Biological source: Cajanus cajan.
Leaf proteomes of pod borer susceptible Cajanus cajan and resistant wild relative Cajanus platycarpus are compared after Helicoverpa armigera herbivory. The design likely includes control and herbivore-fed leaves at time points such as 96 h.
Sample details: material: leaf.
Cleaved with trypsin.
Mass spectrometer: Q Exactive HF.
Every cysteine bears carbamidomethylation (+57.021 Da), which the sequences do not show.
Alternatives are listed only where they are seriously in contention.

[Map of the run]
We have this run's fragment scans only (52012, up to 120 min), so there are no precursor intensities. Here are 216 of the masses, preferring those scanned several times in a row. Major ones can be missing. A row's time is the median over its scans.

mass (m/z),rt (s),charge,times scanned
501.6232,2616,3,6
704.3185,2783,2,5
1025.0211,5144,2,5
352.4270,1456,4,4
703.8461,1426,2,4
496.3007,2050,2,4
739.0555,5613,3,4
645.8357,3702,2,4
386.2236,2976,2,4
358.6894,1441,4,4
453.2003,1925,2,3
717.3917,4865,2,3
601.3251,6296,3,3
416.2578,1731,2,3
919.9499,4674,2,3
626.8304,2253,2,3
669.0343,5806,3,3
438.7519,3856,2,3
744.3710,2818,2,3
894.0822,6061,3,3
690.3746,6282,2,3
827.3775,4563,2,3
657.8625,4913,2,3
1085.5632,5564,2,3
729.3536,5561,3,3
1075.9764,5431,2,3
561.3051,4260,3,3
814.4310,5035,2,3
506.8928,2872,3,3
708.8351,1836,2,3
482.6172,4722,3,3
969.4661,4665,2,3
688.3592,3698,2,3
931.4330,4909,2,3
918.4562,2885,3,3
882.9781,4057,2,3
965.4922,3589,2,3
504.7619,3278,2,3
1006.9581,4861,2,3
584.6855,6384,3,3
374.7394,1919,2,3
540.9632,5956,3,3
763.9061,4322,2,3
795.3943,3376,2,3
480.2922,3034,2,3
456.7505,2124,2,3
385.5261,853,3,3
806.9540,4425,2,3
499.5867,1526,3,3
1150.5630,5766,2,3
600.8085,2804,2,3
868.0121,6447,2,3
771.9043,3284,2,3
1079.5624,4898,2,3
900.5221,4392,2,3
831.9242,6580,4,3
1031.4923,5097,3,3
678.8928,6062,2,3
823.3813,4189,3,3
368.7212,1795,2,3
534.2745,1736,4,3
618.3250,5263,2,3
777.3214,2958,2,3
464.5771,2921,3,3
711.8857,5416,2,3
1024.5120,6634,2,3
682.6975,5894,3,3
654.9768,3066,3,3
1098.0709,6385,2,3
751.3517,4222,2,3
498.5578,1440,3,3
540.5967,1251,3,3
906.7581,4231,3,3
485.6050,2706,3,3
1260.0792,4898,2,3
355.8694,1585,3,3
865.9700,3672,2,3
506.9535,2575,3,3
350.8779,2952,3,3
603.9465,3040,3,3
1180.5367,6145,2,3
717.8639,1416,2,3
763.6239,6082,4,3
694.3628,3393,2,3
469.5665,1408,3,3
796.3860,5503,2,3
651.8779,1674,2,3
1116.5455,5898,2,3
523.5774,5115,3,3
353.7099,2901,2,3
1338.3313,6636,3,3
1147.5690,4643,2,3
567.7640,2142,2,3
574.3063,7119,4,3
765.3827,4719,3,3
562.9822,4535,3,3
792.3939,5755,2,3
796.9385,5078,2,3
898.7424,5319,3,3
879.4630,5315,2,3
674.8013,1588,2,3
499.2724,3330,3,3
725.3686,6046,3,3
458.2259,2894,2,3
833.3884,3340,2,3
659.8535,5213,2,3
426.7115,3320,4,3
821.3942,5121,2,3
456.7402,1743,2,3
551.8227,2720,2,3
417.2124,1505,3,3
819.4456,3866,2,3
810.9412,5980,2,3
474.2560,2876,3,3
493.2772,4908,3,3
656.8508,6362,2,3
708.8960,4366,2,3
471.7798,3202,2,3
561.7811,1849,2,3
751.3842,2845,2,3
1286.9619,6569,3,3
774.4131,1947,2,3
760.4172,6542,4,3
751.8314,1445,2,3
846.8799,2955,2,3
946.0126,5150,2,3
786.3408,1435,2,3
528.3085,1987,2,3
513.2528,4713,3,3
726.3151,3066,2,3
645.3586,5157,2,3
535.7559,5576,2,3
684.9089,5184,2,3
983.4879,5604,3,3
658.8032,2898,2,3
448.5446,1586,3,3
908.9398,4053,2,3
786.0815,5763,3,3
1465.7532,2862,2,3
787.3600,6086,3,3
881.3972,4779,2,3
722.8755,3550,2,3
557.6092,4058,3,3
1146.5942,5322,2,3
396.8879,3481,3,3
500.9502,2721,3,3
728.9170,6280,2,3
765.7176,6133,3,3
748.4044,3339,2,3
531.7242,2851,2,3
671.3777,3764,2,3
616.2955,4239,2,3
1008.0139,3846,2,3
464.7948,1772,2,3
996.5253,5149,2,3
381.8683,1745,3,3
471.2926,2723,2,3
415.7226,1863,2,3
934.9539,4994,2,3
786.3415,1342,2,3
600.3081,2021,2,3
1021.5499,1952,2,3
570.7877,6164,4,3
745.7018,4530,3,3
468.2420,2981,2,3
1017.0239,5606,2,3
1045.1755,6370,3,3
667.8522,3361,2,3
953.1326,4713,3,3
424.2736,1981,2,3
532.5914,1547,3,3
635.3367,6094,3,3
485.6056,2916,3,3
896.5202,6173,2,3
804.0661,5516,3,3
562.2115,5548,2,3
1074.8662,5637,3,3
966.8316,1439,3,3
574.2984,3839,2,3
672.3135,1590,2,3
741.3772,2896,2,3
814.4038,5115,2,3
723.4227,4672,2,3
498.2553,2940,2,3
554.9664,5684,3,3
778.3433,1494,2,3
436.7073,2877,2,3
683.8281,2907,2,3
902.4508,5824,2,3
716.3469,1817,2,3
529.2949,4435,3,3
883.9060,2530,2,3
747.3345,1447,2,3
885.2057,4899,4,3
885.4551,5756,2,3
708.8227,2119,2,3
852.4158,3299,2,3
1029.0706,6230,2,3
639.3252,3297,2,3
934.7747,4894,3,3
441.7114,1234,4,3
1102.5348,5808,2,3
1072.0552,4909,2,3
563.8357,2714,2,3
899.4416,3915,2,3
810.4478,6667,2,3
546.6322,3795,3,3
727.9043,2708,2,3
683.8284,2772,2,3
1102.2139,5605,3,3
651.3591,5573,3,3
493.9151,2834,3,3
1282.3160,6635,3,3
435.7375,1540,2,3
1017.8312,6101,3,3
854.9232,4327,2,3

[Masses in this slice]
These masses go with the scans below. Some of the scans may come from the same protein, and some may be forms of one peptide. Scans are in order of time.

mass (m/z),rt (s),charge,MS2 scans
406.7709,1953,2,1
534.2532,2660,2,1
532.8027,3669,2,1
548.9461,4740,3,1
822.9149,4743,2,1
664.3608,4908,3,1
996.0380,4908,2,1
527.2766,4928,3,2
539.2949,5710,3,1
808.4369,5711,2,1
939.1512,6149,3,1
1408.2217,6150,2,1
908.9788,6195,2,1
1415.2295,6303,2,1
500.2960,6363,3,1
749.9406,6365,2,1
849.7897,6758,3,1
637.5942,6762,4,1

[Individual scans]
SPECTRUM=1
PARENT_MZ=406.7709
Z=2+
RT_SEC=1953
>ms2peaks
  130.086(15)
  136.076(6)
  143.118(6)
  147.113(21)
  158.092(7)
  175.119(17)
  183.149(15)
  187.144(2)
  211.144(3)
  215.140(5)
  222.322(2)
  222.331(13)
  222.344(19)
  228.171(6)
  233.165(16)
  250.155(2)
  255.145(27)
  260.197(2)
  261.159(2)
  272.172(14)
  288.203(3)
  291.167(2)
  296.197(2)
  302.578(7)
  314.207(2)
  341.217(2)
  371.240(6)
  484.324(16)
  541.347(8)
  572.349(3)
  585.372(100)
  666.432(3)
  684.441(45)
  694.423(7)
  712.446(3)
Labelled peaks:
y(1) +R	175.119
y(2) +P	272.172
y(3) +V	371.240
y(4) +L	484.324
y(5) +T	585.372
y(6) +V	684.441
b(2) +KV	228.171
y(1)-NH3	158.092
y(2)-NH3	255.145
y(6)-H2O	666.432
b(2)-NH3	211.144
internal TL-CO	187.144
internal TL	215.140
internal VTL-H2O	296.197
internal VTL	314.207
Suggested sequence: KVTLVPR
Probability: 0.98
Runners-up: none
From: AAA+ ATPase domain-containing protein (KK1_027962, A0A151S648)

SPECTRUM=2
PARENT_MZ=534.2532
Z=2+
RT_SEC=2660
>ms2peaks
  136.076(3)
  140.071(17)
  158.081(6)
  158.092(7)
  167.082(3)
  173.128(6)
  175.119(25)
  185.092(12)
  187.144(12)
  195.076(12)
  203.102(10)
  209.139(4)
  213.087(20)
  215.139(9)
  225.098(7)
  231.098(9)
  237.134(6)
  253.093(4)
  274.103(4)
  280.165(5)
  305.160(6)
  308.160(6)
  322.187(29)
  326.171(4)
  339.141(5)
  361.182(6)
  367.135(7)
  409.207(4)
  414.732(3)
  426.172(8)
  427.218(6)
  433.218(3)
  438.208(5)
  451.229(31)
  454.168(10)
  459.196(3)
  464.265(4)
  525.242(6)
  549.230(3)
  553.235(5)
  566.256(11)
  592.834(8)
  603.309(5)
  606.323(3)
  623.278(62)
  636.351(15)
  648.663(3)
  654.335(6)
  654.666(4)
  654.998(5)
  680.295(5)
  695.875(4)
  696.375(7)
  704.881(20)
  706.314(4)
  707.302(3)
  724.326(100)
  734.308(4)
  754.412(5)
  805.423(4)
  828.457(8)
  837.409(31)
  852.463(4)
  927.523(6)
Labelled peaks:
y(1) +R	175.119
y(2) +F	322.187
y(3) +E	451.229
y(4) +D	566.256
y(5) +G	623.278
y(6) +T	724.326
y(7) +I	837.409
b(2) +ET	231.098
y(1)-NH3	158.092
y(2)-NH3	305.160
y(3)-H2O	433.218
y(4)-NH3	549.230
y(6)-H2O	706.314
y(6)-NH3	707.302
b(2)-H2O	213.087
b(3)-H2O	326.171
b(4)-H2O	427.218
a(2)	203.102
prec-H2O++	525.242
internal TI-CO	187.144
internal TI	215.139
internal TGD	274.103
Suggested sequence: ETITGDEFR
Probability: 0.99
Runners-up: none
From: AAA+ ATPase domain-containing protein (KK1_027962, A0A151S648)

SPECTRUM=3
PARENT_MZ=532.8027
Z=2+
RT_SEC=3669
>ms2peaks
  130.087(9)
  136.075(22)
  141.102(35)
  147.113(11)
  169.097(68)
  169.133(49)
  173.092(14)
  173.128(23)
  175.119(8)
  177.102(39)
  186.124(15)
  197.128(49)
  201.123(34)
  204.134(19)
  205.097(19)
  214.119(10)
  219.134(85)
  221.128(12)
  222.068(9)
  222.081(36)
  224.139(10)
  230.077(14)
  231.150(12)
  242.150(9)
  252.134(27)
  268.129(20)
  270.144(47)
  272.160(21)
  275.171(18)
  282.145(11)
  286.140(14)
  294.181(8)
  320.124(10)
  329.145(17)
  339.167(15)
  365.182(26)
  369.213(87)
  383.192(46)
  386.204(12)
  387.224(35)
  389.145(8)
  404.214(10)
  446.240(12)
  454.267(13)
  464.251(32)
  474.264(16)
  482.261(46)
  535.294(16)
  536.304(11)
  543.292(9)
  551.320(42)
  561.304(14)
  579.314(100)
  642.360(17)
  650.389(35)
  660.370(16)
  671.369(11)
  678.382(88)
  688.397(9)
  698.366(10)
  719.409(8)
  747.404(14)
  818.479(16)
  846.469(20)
Labelled peaks:
y(2) +TV	219.134
y(4) +PA	387.224
b(2) +VP	197.128
b(3) +P	294.181
b(5) +ST	482.261
b(6) +P	579.314
b(7) +V	678.382
b(9) +PA	846.469
y(2)-H2O	201.123
y(3)-H2O	272.160
y(4)-H2O	369.213
b(5)-H2O	464.251
b(6)-H2O	561.304
b(7)-H2O	660.370
a(2)	169.133
a(5)	454.267
a(6)	551.320
a(7)	650.389
a(9)	818.479
internal PA-CO	141.102
internal PA	169.097
internal AT	173.092
internal PAT-H2O	252.134
internal PST-H2O	268.129
internal PAT	270.144
internal PPS	282.145
internal PST	286.140
internal PPST	383.192
Suggested sequence: VPPSTPVPATV
Probability: 0.90
Runners-up: PVPSTPVPATV (0.10)
From: AAA+ ATPase domain-containing protein (KK1_027962, A0A151S648)

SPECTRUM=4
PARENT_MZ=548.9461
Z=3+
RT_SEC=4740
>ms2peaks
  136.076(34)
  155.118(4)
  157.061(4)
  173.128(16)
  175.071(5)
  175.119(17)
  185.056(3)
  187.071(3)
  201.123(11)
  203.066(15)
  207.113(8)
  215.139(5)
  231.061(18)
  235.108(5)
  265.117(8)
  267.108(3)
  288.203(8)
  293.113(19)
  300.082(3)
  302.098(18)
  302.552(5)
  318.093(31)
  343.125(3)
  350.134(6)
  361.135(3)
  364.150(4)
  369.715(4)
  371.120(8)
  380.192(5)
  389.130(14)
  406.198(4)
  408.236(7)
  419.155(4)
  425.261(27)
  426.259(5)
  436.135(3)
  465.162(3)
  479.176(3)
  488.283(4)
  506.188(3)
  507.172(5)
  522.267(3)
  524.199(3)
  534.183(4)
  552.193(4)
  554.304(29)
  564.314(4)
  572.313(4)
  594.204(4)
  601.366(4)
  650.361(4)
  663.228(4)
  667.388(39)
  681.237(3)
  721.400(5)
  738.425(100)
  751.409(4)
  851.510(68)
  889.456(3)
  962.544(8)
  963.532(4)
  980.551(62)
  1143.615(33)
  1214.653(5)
Labelled peaks:
y(1) +R	175.119
y(2) +I	288.203
y(3) +H	425.261
y(4) +E	554.304
y(5) +L	667.388
y(6) +A	738.425
y(6)++	369.715
y(7) +I	851.510
y(7)++	426.259
y(8) +E	980.551
y(9) +Y	1143.615
y(9)++	572.313
y(10) +A	1214.653
b(2) +LS	201.123
y(3)-NH3	408.236
y(5)-NH3	650.361
y(6)-NH3	721.400
y(8)-H2O	962.544
y(8)-NH3	963.532
a(2)	173.128
internal SD-CO	175.071
internal SD-H2O	185.056
internal DA	187.071
internal SD	203.066
internal AY-CO	207.113
internal DD	231.061
internal AY	235.108
internal YE-CO	265.117
internal EH	267.108
internal YE	293.113
internal SDD-H2O	300.082
internal DDA	302.098
internal SDD	318.093
internal DAY	350.134
internal AYE	364.150
internal LEH	380.192
internal SDDA	389.130
internal YEI	406.198
internal DDAY	465.162
internal DAYE	479.176
imm Y	136.076
Suggested sequence: LSDDAYEIALEHIR
Probability: 0.99
Runners-up: none
From: AAA+ ATPase domain-containing protein (KK1_027962, A0A151S648)

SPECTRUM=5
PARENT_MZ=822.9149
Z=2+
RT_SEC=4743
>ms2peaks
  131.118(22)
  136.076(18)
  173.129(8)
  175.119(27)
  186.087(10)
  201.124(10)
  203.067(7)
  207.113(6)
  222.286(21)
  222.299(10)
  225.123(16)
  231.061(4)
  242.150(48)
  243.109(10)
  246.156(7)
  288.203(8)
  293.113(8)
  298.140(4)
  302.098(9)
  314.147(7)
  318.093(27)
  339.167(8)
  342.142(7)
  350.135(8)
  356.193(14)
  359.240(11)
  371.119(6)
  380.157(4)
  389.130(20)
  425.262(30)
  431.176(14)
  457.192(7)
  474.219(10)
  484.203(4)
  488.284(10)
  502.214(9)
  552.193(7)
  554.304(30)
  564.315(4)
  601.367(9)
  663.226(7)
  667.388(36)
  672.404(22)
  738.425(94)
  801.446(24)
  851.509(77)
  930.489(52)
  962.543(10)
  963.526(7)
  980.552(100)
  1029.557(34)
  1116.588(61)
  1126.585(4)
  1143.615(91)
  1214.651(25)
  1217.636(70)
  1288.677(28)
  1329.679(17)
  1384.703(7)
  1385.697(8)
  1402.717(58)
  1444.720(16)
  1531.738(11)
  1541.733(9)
The same neutral mass as scan 4, at another charge and at about the same time. The peaks in common include scan 4's y(3), y(4), y(5), y(6), y(7), y(8), y(9) and y(10).
Labelled peaks:
y(1) +R	175.119
y(2) +I	288.203
y(3) +H	425.262
y(4) +E	554.304
y(5) +L	667.388
y(6) +A	738.425
y(7) +I	851.509
y(8) +E	980.552
y(9) +Y	1143.615
y(10) +A	1214.651
y(11) +D	1329.679
y(13) +SD	1531.738
b(2) +LS	201.124
b(4) +DD	431.176
b(5) +A	502.214
y(8)-H2O	962.543
y(8)-NH3	963.526
y(9)-NH3	1126.585
b(3)-H2O	298.140
b(5)-H2O	484.203
a(2)	173.129
a(5)	474.219
internal SD	203.067
internal DD	231.061
internal YE	293.113
internal DDA	302.098
internal SDD	318.093
internal DAY	350.135
internal SDDA	389.130
imm Y	136.076
Suggested sequence: LSDDAYEIALEHIR
Probability: 0.99
Runners-up: none
From: AAA+ ATPase domain-containing protein (KK1_027962, A0A151S648)

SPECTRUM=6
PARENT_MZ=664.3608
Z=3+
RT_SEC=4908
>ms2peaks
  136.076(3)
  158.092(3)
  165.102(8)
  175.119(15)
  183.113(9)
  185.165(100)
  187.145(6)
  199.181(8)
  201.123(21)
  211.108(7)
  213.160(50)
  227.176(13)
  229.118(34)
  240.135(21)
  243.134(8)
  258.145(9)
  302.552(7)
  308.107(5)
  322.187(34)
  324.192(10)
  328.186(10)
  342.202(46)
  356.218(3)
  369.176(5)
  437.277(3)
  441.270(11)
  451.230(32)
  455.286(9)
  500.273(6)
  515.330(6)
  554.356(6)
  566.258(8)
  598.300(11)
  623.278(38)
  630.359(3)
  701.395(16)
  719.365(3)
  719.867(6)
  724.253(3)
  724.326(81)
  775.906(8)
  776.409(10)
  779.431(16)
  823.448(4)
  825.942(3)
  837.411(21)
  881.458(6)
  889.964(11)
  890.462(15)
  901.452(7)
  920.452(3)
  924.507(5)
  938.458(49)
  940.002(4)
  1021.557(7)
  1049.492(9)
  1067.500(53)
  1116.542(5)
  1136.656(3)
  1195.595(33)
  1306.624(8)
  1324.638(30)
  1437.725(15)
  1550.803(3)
Compared with scan 2, this peptide measures about 923.57 Da heavier. Recurring here: that scan's y(1), y(2), y(3), y(4), y(5), y(6) and y(7).
Labelled peaks:
y(1) +R	175.119
y(2) +F	322.187
y(3) +E	451.230
y(4) +D	566.258
y(5) +G	623.278
y(6) +T	724.326
y(7) +I	837.411
y(8) +T	938.458
y(9) +E	1067.500
y(10) +K	1195.595
y(10)++	598.300
y(11) +E	1324.638
y(12) +L	1437.725
y(12)++	719.365
y(13) +L	1550.803
y(13)++	775.906
y(15)++ +EV	889.964
b(2) +IV	213.160
b(3) +E	342.202
b(4) +V	441.270
b(5) +L	554.356
y(1)-NH3	158.092
y(8)-H2O	920.452
y(9)-H2O	1049.492
y(11)-H2O	1306.624
b(3)-H2O	324.192
b(10)-H2O	1136.656
a(2)	185.165
internal LL-CO	199.181
internal VE-CO	201.123
internal VE-H2O	211.108
internal LL	227.176
internal VE	229.118
internal EK-H2O	240.135
internal LE	243.134
internal EK	258.145
internal VEV	328.186
internal LLE	356.218
internal EVLL	455.286
internal LEKE	500.273
y(13)++ isotope	776.409
y(15)++ isotope	890.462
Suggested sequence: IVEVLLEKETITGDEFR
Probability: 0.99
Runners-up: none
From: AAA+ ATPase domain-containing protein (KK1_027962, A0A151S648)

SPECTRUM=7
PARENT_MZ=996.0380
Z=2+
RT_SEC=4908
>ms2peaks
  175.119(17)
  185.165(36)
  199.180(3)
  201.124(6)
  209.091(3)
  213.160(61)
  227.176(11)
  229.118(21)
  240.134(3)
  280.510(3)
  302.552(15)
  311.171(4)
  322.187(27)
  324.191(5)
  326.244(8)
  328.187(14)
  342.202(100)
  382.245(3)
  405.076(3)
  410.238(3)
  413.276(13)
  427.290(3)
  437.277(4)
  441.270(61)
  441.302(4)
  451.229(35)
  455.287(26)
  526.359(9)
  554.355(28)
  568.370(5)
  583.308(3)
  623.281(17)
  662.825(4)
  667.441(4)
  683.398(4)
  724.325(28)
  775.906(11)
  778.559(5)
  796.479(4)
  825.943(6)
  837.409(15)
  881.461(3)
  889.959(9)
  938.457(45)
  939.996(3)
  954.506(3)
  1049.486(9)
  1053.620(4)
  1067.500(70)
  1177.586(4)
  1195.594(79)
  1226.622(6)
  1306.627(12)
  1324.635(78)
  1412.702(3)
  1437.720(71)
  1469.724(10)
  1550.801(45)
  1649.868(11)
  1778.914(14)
Same neutral mass as scan 6, at another charge and at about the same time. Recurring here: scan 6's y(8), y(9), y(10), y(11), y(12), y(13), y(13)++ and y(15)++.
Labelled peaks:
y(1) +R	175.119
y(2) +F	322.187
y(3) +E	451.229
y(5) +GD	623.281
y(6) +T	724.325
y(7) +I	837.409
y(8) +T	938.457
y(9) +E	1067.500
y(10) +K	1195.594
y(11) +E	1324.635
y(11)++	662.825
y(12) +L	1437.720
y(13) +L	1550.801
y(13)++	775.906
y(14) +V	1649.868
y(15) +E	1778.914
y(15)++	889.959
b(2) +IV	213.160
b(3) +E	342.202
b(4) +V	441.270
b(5) +L	554.355
b(6) +L	667.441
b(7) +E	796.479
b(9) +KE	1053.620
y(9)-H2O	1049.486
y(10)-H2O	1177.586
y(11)-H2O	1306.627
b(3)-H2O	324.191
a(2)	185.165
a(4)	413.276
a(5)	526.359
internal LL-CO	199.180
internal VE-CO	201.124
internal LL	227.176
internal VE	229.118
internal VLL	326.244
internal VEV	328.187
internal EVLL	455.287
Suggested sequence: IVEVLLEKETITGDEFR
Probability: 0.99
Runners-up: none
From: AAA+ ATPase domain-containing protein (KK1_027962, A0A151S648)

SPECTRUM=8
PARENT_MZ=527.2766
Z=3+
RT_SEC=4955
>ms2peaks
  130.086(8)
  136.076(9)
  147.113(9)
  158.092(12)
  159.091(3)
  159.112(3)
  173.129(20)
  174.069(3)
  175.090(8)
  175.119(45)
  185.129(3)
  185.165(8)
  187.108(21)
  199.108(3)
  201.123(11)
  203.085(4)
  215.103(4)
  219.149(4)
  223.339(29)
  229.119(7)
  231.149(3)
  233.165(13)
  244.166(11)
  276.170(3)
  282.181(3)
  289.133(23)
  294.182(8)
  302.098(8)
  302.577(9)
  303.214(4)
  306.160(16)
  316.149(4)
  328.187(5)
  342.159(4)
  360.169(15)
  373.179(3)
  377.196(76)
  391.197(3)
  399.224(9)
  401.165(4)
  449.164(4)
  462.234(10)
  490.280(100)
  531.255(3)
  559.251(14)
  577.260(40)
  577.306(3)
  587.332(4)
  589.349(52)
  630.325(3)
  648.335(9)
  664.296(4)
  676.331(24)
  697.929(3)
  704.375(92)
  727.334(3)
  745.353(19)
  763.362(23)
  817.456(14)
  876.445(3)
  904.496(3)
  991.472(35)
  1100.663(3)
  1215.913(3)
Labelled peaks:
y(1) +R	175.119
y(2) +M	306.160
y(3) +A	377.196
y(4) +I	490.280
y(5) +V	589.349
y(6) +D	704.375
y(7) +L	817.456
y(8) +S	904.496
b(2) +KF	276.170
b(3) +D	391.197
b(4) +A	462.234
b(5) +D	577.260
b(5)++	289.133
b(6) +V	676.331
b(7) +S	763.362
b(8) +L	876.445
b(9) +D	991.472
y(1)-NH3	158.092
y(3)-NH3	360.169
b(5)-H2O	559.251
b(7)-H2O	745.353
b(7)-H2O++	373.179
a(6)	648.335
internal VS-CO	159.112
internal SL-CO	173.129
internal AM-CO	175.090
internal IA	185.129
internal VS	187.108
internal SL	201.123
internal AM	203.085
internal DV	215.103
internal LD	229.119
internal DAD	302.098
internal SLD	316.149
internal LDV	328.187
internal DVIA	399.224
internal DADV	401.165
internal FDAD	449.164
Suggested sequence: KFDADVSLDVIAMR
Probability: 0.99
Runners-up: none
From: AAA+ ATPase domain-containing protein (KK1_027962, A0A151S648)

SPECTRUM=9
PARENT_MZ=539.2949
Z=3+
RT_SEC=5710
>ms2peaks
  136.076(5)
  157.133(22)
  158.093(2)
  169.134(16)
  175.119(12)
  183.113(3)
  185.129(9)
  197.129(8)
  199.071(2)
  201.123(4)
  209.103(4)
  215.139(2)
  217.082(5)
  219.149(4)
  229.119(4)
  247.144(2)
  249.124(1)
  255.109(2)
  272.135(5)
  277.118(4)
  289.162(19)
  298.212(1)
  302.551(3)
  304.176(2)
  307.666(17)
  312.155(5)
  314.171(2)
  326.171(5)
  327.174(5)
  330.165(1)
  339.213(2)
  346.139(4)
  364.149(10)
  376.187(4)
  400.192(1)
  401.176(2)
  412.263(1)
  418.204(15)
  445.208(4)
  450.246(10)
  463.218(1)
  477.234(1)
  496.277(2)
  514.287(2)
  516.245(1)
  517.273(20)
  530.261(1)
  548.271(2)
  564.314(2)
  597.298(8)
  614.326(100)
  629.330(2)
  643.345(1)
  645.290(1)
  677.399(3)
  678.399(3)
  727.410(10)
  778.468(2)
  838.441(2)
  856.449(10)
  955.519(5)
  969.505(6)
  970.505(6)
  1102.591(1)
Labelled peaks:
y(1) +R	175.119
y(2) +N	289.162
y(3) +E	418.204
y(4) +V	517.273
y(5) +P	614.326
y(5)++	307.666
y(6) +I	727.410
y(7) +E	856.449
y(8) +V	955.519
y(9) +F	1102.591
b(2) +AI	185.129
b(3) +L	298.212
b(5) +SE	514.287
y(1)-NH3	158.093
y(2)-NH3	272.135
y(3)-H2O	400.192
y(3)-NH3	401.176
y(5)-NH3	597.298
y(7)-H2O	838.441
b(5)-H2O	496.277
b(6)-H2O	643.345
a(2)	157.133
internal PV-CO	169.134
internal LS-H2O	183.113
internal PV	197.129
internal SE-H2O	199.071
internal LS	201.123
internal SE	217.082
internal FV-CO	219.149
internal VE	229.119
internal FV	247.144
internal EF-CO	249.124
internal EF	277.118
internal LSE-H2O	312.155
internal PVE	326.171
internal LSE	330.165
internal SEF-H2O	346.139
internal SEF	364.149
internal EFV	376.187
internal SEFV	463.218
internal LSEF	477.234
Suggested sequence: AILSEFVEIPVENR
Probability: 0.99
Runners-up: none
From: AAA+ ATPase domain-containing protein (KK1_027962, A0A151S648)

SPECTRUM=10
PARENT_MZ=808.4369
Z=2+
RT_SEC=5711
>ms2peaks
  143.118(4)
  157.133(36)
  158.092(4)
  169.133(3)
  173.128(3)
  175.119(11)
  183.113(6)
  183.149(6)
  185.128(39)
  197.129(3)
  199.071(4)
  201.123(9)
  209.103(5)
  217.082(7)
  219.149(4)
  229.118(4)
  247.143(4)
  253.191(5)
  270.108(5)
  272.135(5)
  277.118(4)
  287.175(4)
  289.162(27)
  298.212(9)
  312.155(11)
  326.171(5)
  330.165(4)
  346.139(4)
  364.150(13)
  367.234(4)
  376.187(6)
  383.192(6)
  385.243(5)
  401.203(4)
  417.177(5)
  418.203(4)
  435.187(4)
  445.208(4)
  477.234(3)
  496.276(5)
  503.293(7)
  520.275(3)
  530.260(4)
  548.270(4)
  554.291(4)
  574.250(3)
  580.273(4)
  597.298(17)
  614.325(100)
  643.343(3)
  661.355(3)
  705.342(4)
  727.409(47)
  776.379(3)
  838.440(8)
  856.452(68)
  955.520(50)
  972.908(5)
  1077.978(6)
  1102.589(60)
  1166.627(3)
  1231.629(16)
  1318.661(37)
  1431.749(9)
The same neutral mass as scan 9, in a different charge state and at about the same time. Shared peaks include that scan's y(1), y(2), y(3), y(5), y(6), y(7), y(8) and y(9).
Labelled peaks:
y(1) +R	175.119
y(2) +N	289.162
y(3) +E	418.203
y(5) +PV	614.325
y(6) +I	727.409
y(7) +E	856.452
y(8) +V	955.520
y(9) +F	1102.589
y(10) +E	1231.629
y(11) +S	1318.661
y(12) +L	1431.749
b(2) +AI	185.128
b(3) +L	298.212
b(4) +S	385.243
b(6) +EF	661.355
y(1)-NH3	158.092
y(2)-NH3	272.135
y(5)-NH3	597.298
y(7)-H2O	838.440
b(4)-H2O	367.234
b(5)-H2O	496.276
b(6)-H2O	643.343
a(2)	157.133
internal PV-CO	169.133
internal LS-CO	173.128
internal LS-H2O	183.113
internal PV	197.129
internal SE-H2O	199.071
internal LS	201.123
internal SE	217.082
internal FV-CO	219.149
internal VE	229.118
internal FV	247.143
internal EF	277.118
internal LSE-H2O	312.155
internal PVE	326.171
internal LSE	330.165
internal SEF-H2O	346.139
internal SEF	364.150
internal EFV	376.187
internal LSEF	477.234
Suggested sequence: AILSEFVEIPVENR
Probability: 0.99
Runners-up: none
From: AAA+ ATPase domain-containing protein (KK1_027962, A0A151S648)

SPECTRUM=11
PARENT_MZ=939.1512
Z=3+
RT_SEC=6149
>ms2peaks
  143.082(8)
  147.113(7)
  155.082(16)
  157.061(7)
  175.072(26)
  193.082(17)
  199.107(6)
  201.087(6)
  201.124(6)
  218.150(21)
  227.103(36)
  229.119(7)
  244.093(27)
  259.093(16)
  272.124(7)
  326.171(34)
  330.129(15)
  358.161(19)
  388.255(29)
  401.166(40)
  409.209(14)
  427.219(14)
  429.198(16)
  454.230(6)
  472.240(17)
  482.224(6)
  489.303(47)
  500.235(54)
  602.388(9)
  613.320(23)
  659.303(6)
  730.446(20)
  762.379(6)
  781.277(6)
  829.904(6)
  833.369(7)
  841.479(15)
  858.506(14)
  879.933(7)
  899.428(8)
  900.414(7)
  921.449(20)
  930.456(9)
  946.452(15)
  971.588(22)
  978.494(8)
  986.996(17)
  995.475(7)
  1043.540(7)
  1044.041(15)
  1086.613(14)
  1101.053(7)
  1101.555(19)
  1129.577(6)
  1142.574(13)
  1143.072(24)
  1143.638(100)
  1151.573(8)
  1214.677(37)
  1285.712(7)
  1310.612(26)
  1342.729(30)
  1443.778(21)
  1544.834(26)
Labelled peaks:
y(1) +K	147.113
y(2) +A	218.150
y(4) +GL	388.255
y(5) +T	489.303
y(6) +I	602.388
y(7) +Q	730.446
y(8) +Q	858.506
y(9) +L	971.588
y(10) +D	1086.613
y(11) +G	1143.638
y(12) +A	1214.677
y(13) +A	1285.712
y(14) +G	1342.729
y(15) +T	1443.778
y(16) +T	1544.834
b(2) +AA	143.082
b(3) +E	272.124
b(4) +E	401.166
b(5) +V	500.235
b(6) +I	613.320
b(9) +FGE	946.452
y(2)-NH3	201.124
y(8)-NH3	841.479
b(5)-H2O	482.224
a(5)	472.240
internal EP-CO	199.107
internal AE	201.087
internal EP	227.103
internal EV	229.119
internal AGD	244.093
internal EE	259.093
internal PEV	326.171
internal AEE	330.129
internal EEV	358.161
internal PEVT	427.219
internal AEEV	429.198
Suggested sequence: AAEEVIFGEPEVTTGAAGDLQQITGLAK
Probability: 0.99
Runners-up: none
From: AAA+ ATPase domain-containing protein (KK1_027962, A0A151S648)

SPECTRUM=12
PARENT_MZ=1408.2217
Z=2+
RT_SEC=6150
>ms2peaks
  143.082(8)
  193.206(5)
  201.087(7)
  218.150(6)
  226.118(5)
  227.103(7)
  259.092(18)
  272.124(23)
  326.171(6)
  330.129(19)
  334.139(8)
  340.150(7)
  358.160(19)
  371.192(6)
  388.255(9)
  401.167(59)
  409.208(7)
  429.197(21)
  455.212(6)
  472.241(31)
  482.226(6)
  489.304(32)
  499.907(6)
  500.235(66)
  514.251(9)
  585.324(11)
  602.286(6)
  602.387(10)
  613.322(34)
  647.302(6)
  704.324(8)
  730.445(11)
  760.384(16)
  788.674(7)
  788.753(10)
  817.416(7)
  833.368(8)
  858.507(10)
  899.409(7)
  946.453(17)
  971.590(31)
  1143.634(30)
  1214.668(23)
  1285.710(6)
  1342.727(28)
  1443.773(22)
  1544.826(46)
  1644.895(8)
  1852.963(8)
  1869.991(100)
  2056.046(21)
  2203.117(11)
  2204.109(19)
Same neutral mass as scan 11, in a different charge state and at about the same time. Recurring here: scan 11's y(8), y(9), y(11), y(12), y(13), y(14), y(15) and y(16).
Labelled peaks:
y(2) +AK	218.150
y(4) +GL	388.255
y(5) +T	489.304
y(6) +I	602.387
y(7) +Q	730.445
y(8) +Q	858.507
y(9) +L	971.590
y(11) +GD	1143.634
y(12) +A	1214.668
y(13) +A	1285.710
y(14) +G	1342.727
y(15) +T	1443.773
y(16) +T	1544.826
y(19) +PEV	1869.991
y(21) +GE	2056.046
y(22) +F	2203.117
b(2) +AA	143.082
b(3) +E	272.124
b(4) +E	401.167
b(5) +V	500.235
b(6) +I	613.322
b(7) +F	760.384
b(8) +G	817.416
b(9) +E	946.453
y(19)-NH3	1852.963
b(5)-H2O	482.226
a(5)	472.241
a(6)	585.324
internal AE	201.087
internal EP	227.103
internal EE	259.092
internal PEV	326.171
internal AEE	330.129
internal FGE	334.139
internal EEV-H2O	340.150
internal EEV	358.160
internal AEEV	429.197
internal EPEV	455.212
y(22) isotope	2204.109
Suggested sequence: AAEEVIFGEPEVTTGAAGDLQQITGLAK
Probability: 0.99
Runners-up: none
From: AAA+ ATPase domain-containing protein (KK1_027962, A0A151S648)

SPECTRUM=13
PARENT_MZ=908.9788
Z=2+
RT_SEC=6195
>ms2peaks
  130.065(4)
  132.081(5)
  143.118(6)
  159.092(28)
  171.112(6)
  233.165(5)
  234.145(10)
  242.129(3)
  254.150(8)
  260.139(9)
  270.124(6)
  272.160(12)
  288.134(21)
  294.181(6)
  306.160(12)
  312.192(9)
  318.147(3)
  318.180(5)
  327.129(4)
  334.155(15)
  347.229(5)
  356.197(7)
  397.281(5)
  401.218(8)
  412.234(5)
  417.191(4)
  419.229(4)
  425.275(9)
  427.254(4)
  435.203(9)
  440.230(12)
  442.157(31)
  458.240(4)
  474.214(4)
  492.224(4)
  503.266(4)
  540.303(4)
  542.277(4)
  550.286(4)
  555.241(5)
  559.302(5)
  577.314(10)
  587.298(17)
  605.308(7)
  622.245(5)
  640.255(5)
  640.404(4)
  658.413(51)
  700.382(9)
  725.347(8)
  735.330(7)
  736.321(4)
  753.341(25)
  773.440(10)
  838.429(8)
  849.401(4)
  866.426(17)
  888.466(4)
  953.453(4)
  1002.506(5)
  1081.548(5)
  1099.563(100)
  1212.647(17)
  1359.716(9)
Labelled peaks:
y(2) +SK	234.145
y(3) +I	347.229
y(6) +PTL	658.413
y(7) +D	773.440
y(8) +D	888.466
y(9) +N	1002.506
y(10) +P	1099.563
y(10)++	550.286
y(11) +I	1212.647
y(12) +F	1359.716
b(2) +GL	171.112
b(3) +T	272.160
b(4) +W	458.240
b(5) +F	605.308
y(6)-H2O	640.404
y(10)-H2O	1081.548
b(3)-H2O	254.150
b(4)-H2O	440.230
b(5)-H2O	587.298
b(6)-H2O	700.382
a(2)	143.118
a(5)	577.314
internal TW-CO	260.139
internal TW-H2O	270.124
internal TW	288.134
internal PTL-H2O	294.181
internal WF-CO	306.160
internal PTL	312.192
internal PND	327.129
internal WF	334.155
internal LTW	401.218
internal TWF-H2O	417.191
internal PTLI	425.275
internal TWF	435.203
internal PNDD	442.157
internal PNDDPT	640.255
imm W	159.092
Suggested sequence: GLTWFIPNDDPTLISK
Probability: 0.99
Runners-up: none
From: AAA+ ATPase domain-containing protein (KK1_027962, A0A151S648)

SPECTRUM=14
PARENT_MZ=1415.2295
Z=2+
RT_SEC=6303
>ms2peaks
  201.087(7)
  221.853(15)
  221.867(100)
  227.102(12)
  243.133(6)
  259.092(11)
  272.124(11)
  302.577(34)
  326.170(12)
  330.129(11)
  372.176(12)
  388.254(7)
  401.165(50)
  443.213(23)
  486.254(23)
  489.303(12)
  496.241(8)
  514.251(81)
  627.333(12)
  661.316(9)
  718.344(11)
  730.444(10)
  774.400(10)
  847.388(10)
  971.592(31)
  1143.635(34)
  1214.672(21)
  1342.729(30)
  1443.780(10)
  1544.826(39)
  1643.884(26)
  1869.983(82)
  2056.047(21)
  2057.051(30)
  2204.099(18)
Labelled peaks:
y(4)	388.254
y(5) +T	489.303
y(7) +QI	730.444
y(9) +LQ	971.592
y(11) +GD	1143.635
y(12) +A	1214.672
y(14) +GA	1342.729
y(15) +T	1443.780
y(16) +T	1544.826
y(17) +V	1643.884
y(19) +PE	1869.983
y(21) +GE	2056.047
b(3) +AAE	272.124
b(5) +E[Methyl]V	514.251
b(6) +I	627.333
b(7) +F	774.400
b(5)-H2O	496.241
a(5)	486.254
internal AE	201.087
internal EP	227.102
internal E[Methyl]V	243.133
internal PEV	326.170
internal EE[Methyl]V	372.176
internal AEE[Methyl]V	443.213
y(21) isotope	2057.051
Suggested sequence: AAEE[Methyl]VIFGEPEVTTGAAGDLQQITGLAK
Probability: 0.45
Runners-up: anything else (0.55)
From: AAA+ ATPase domain-containing protein (KK1_027962, A0A151S648), if the peptide is right

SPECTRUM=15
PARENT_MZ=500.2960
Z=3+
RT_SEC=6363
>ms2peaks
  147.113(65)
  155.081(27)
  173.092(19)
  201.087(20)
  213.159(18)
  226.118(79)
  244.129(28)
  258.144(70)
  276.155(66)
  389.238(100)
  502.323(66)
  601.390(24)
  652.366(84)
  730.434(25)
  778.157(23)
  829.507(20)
Labelled peaks:
y(1) +K	147.113
y(2) +E	276.155
y(3) +L	389.238
y(4) +L	502.323
y(5) +V	601.390
y(6) +E	730.434
y(7) +V	829.507
b(2) +EA	201.087
y(2)-H2O	258.144
b(6)-H2O	652.366
a(2)	173.092
internal IV	213.159
internal DK	244.129
Suggested sequence: EAIDKIVEVLLEK
Probability: 0.99
Runners-up: none
From: AAA+ ATPase domain-containing protein (KK1_027962, A0A151S648)

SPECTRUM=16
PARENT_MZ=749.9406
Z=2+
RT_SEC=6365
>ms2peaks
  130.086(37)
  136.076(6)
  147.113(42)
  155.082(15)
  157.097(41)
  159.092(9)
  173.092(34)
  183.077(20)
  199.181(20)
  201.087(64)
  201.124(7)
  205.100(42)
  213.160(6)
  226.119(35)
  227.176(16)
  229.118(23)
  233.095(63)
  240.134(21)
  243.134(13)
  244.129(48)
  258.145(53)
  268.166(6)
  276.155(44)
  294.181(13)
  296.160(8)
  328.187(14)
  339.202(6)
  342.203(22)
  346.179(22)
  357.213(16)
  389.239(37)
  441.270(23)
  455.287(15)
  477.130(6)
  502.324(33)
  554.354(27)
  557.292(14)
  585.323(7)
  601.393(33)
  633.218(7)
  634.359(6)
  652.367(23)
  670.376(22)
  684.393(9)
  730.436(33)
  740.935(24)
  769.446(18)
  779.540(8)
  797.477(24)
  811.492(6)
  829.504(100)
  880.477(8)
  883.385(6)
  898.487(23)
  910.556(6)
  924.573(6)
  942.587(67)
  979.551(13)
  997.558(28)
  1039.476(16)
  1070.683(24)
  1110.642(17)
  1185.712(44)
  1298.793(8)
The same neutral mass as scan 15, in a different charge state and at about the same time. The peaks in common include scan 15's b(2), y(1), y(2), y(3), y(4), y(5), y(6) and y(7).
Labelled peaks:
y(1) +K	147.113
y(2) +E	276.155
y(3) +L	389.239
y(4) +L	502.324
y(5) +V	601.393
y(6) +E	730.436
y(7) +V	829.504
y(8) +I	942.587
y(9) +K	1070.683
y(10) +D	1185.712
y(11) +I	1298.793
b(2) +EA	201.087
b(5) +IDK	557.292
b(6) +I	670.376
b(7) +V	769.446
b(8) +E	898.487
b(9) +V	997.558
b(10) +L	1110.642
y(1)-NH3	130.086
y(2)-H2O	258.145
y(7)-H2O	811.492
y(8)-H2O	924.573
b(2)-H2O	183.077
b(3)-H2O	296.160
b(6)-H2O	652.367
b(8)-H2O	880.477
b(9)-H2O	979.551
a(2)	173.092
prec-H2O++	740.935
internal LL-CO	199.181
internal ID-CO	201.124
internal IV	213.160
internal LL	227.176
internal ID	229.118
internal LE	243.134
internal DK	244.129
internal VEV	328.187
internal IVE	342.203
internal IDK	357.213
internal IVEV	441.270
internal EVLL	455.287
Suggested sequence: EAIDKIVEVLLEK
Probability: 0.99
Runners-up: none
From: AAA+ ATPase domain-containing protein (KK1_027962, A0A151S648)

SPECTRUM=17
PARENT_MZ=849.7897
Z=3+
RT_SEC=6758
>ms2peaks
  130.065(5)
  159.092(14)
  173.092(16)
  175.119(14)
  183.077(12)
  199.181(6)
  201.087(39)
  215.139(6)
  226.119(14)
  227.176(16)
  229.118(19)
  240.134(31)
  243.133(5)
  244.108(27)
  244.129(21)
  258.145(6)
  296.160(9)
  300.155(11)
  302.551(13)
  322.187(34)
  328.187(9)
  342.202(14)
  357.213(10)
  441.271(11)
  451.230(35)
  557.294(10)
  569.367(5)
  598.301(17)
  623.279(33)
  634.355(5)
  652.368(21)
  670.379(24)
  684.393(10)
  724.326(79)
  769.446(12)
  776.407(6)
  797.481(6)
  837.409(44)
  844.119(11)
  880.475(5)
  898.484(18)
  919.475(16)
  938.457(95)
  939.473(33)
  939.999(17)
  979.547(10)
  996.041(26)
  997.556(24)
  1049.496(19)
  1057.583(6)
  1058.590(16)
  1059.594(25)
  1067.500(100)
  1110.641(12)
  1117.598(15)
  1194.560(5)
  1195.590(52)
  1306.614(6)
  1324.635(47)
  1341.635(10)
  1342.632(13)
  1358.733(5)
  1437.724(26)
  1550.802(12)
Against scan 7, this peptide measures about 556.29 Da heavier. The peaks in common include that scan's y(6), y(7), y(8), y(9), y(10), y(11), y(12) and y(13). Shifted by that mass: that scan's b(2) to 769.446 (b(7) here), b(3) to 898.484 (b(8) here), b(4) to 997.556 (b(9) here), b(5) to 1110.641 (b(10) here).
Labelled peaks:
y(1) +R	175.119
y(2) +F	322.187
y(3) +E	451.230
y(3)++	226.119
y(5) +GD	623.279
y(6) +T	724.326
y(7) +I	837.409
y(8) +T	938.457
y(9) +E	1067.500
y(10) +K	1195.590
y(10)++	598.301
y(11) +E	1324.635
y(12) +L	1437.724
y(13) +L	1550.802
y(17)++	996.041
y(19)++ +DK	1117.598
b(2) +EA	201.087
b(5) +IDK	557.294
b(6) +I	670.379
b(7) +V	769.446
b(8) +E	898.484
b(9) +V	997.556
b(10) +L	1110.641
y(9)-H2O	1049.496
b(2)-H2O	183.077
b(3)-H2O	296.160
b(6)-H2O	652.368
b(8)-H2O	880.475
b(9)-H2O	979.547
a(2)	173.092
prec-NH3+++	844.119
internal LL-CO	199.181
internal TI	215.139
internal LL	227.176
internal ID	229.118
internal EK-H2O	240.134
internal LE	243.133
internal DK	244.129
internal EK	258.145
internal AID	300.155
internal VEV	328.187
internal IVE	342.202
internal IDK	357.213
internal IVEV	441.271
Suggested sequence: EAIDKIVEVLLEKETITGDEFR
Probability: 0.99
Runners-up: none
From: AAA+ ATPase domain-containing protein (KK1_027962, A0A151S648)

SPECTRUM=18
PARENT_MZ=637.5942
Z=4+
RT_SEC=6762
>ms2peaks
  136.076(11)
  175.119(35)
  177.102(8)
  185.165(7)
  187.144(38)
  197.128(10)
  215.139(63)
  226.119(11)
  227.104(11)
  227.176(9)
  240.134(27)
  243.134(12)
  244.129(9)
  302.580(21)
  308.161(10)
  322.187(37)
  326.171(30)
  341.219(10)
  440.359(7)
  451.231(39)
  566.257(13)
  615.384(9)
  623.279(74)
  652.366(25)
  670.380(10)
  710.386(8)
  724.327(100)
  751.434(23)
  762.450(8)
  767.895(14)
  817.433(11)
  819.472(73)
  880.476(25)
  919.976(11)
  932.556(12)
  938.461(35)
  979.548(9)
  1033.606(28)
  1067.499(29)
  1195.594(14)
The same neutral mass as scan 17, in a different charge state and at about the same time. The peaks in common include that scan's y(2), y(3), y(3)++, y(5), y(6), y(8), y(9) and y(10).
Labelled peaks:
y(1) +R	175.119
y(2) +F	322.187
y(3) +E	451.231
y(3)++	226.119
y(4) +D	566.257
y(5) +G	623.279
y(6) +T	724.327
y(8) +TI	938.461
y(9) +E	1067.499
y(10) +K	1195.594
b(6)	670.380
b(6)-H2O	652.366
b(7)-H2O	751.434
b(8)-H2O	880.476
b(9)-H2O	979.548
internal TI-CO	187.144
internal TI-H2O	197.128
internal TI	215.139
internal LL	227.176
internal DK	244.129
Suggested sequence: EAIDKIVEVLLEKETITGDEFR
Probability: 0.90
Runners-up: none
From: AAA+ ATPase domain-containing protein (KK1_027962, A0A151S648)
Another precursor seems to contribute: EITLGFVDLLR [z=2] - b(2) 243.134, y(5) 615.384, y(6) 762.450, y(7) 819.472, y(8) 932.556, y(9) 1033.606

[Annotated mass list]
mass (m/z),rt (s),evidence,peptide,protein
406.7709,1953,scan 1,KVTLVPR,AAA+ ATPase domain-containing protein (A0A151S648)
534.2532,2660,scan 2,ETITGDEFR,AAA+ ATPase domain-containing protein (A0A151S648)
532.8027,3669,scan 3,VPPSTPVPATV,AAA+ ATPase domain-containing protein (A0A151S648)
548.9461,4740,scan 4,LSDDAYEIALEHIR,AAA+ ATPase domain-containing protein (A0A151S648)
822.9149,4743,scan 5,LSDDAYEIALEHIR,AAA+ ATPase domain-containing protein (A0A151S648)
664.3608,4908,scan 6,IVEVLLEKETITGDEFR,AAA+ ATPase domain-containing protein (A0A151S648)
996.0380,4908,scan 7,IVEVLLEKETITGDEFR,AAA+ ATPase domain-containing protein (A0A151S648)
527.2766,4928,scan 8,KFDADVSLDVIAMR,AAA+ ATPase domain-containing protein (A0A151S648)
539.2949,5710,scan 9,AILSEFVEIPVENR,AAA+ ATPase domain-containing protein (A0A151S648)
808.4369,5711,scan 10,AILSEFVEIPVENR,AAA+ ATPase domain-containing protein (A0A151S648)
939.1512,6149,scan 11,AAEEVIFGEPEVTTGAAGDLQQITGLAK,AAA+ ATPase domain-containing protein (A0A151S648)
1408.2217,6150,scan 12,AAEEVIFGEPEVTTGAAGDLQQITGLAK,AAA+ ATPase domain-containing protein (A0A151S648)
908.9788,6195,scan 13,GLTWFIPNDDPTLISK,AAA+ ATPase domain-containing protein (A0A151S648)
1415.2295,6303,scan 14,AAEE[Methyl]VIFGEPEVTTGAAGDLQQITGLAK (only a guess),"AAA+ ATPase domain-containing protein (A0A151S648), if the peptide is right"
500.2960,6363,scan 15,EAIDKIVEVLLEK,AAA+ ATPase domain-containing protein (A0A151S648)
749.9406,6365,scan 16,EAIDKIVEVLLEK,AAA+ ATPase domain-containing protein (A0A151S648)
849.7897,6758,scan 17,EAIDKIVEVLLEKETITGDEFR,AAA+ ATPase domain-containing protein (A0A151S648)
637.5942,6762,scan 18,EAIDKIVEVLLEKETITGDEFR,AAA+ ATPase domain-containing protein (A0A151S648)

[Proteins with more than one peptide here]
- Scans 1, 2, 3, 4, 5, 6, 7, 8, 9, 10, 11, 12, 13, 15, 16, 17 and 18: 11 peptides of AAA+ ATPase domain-containing protein (KK1_027962, A0A151S648). These scans cover residues 420-433, 513-519, 524-539, 554-581, 613-626 and 630-676 of its 676 residues. Scan 14 may belong here too.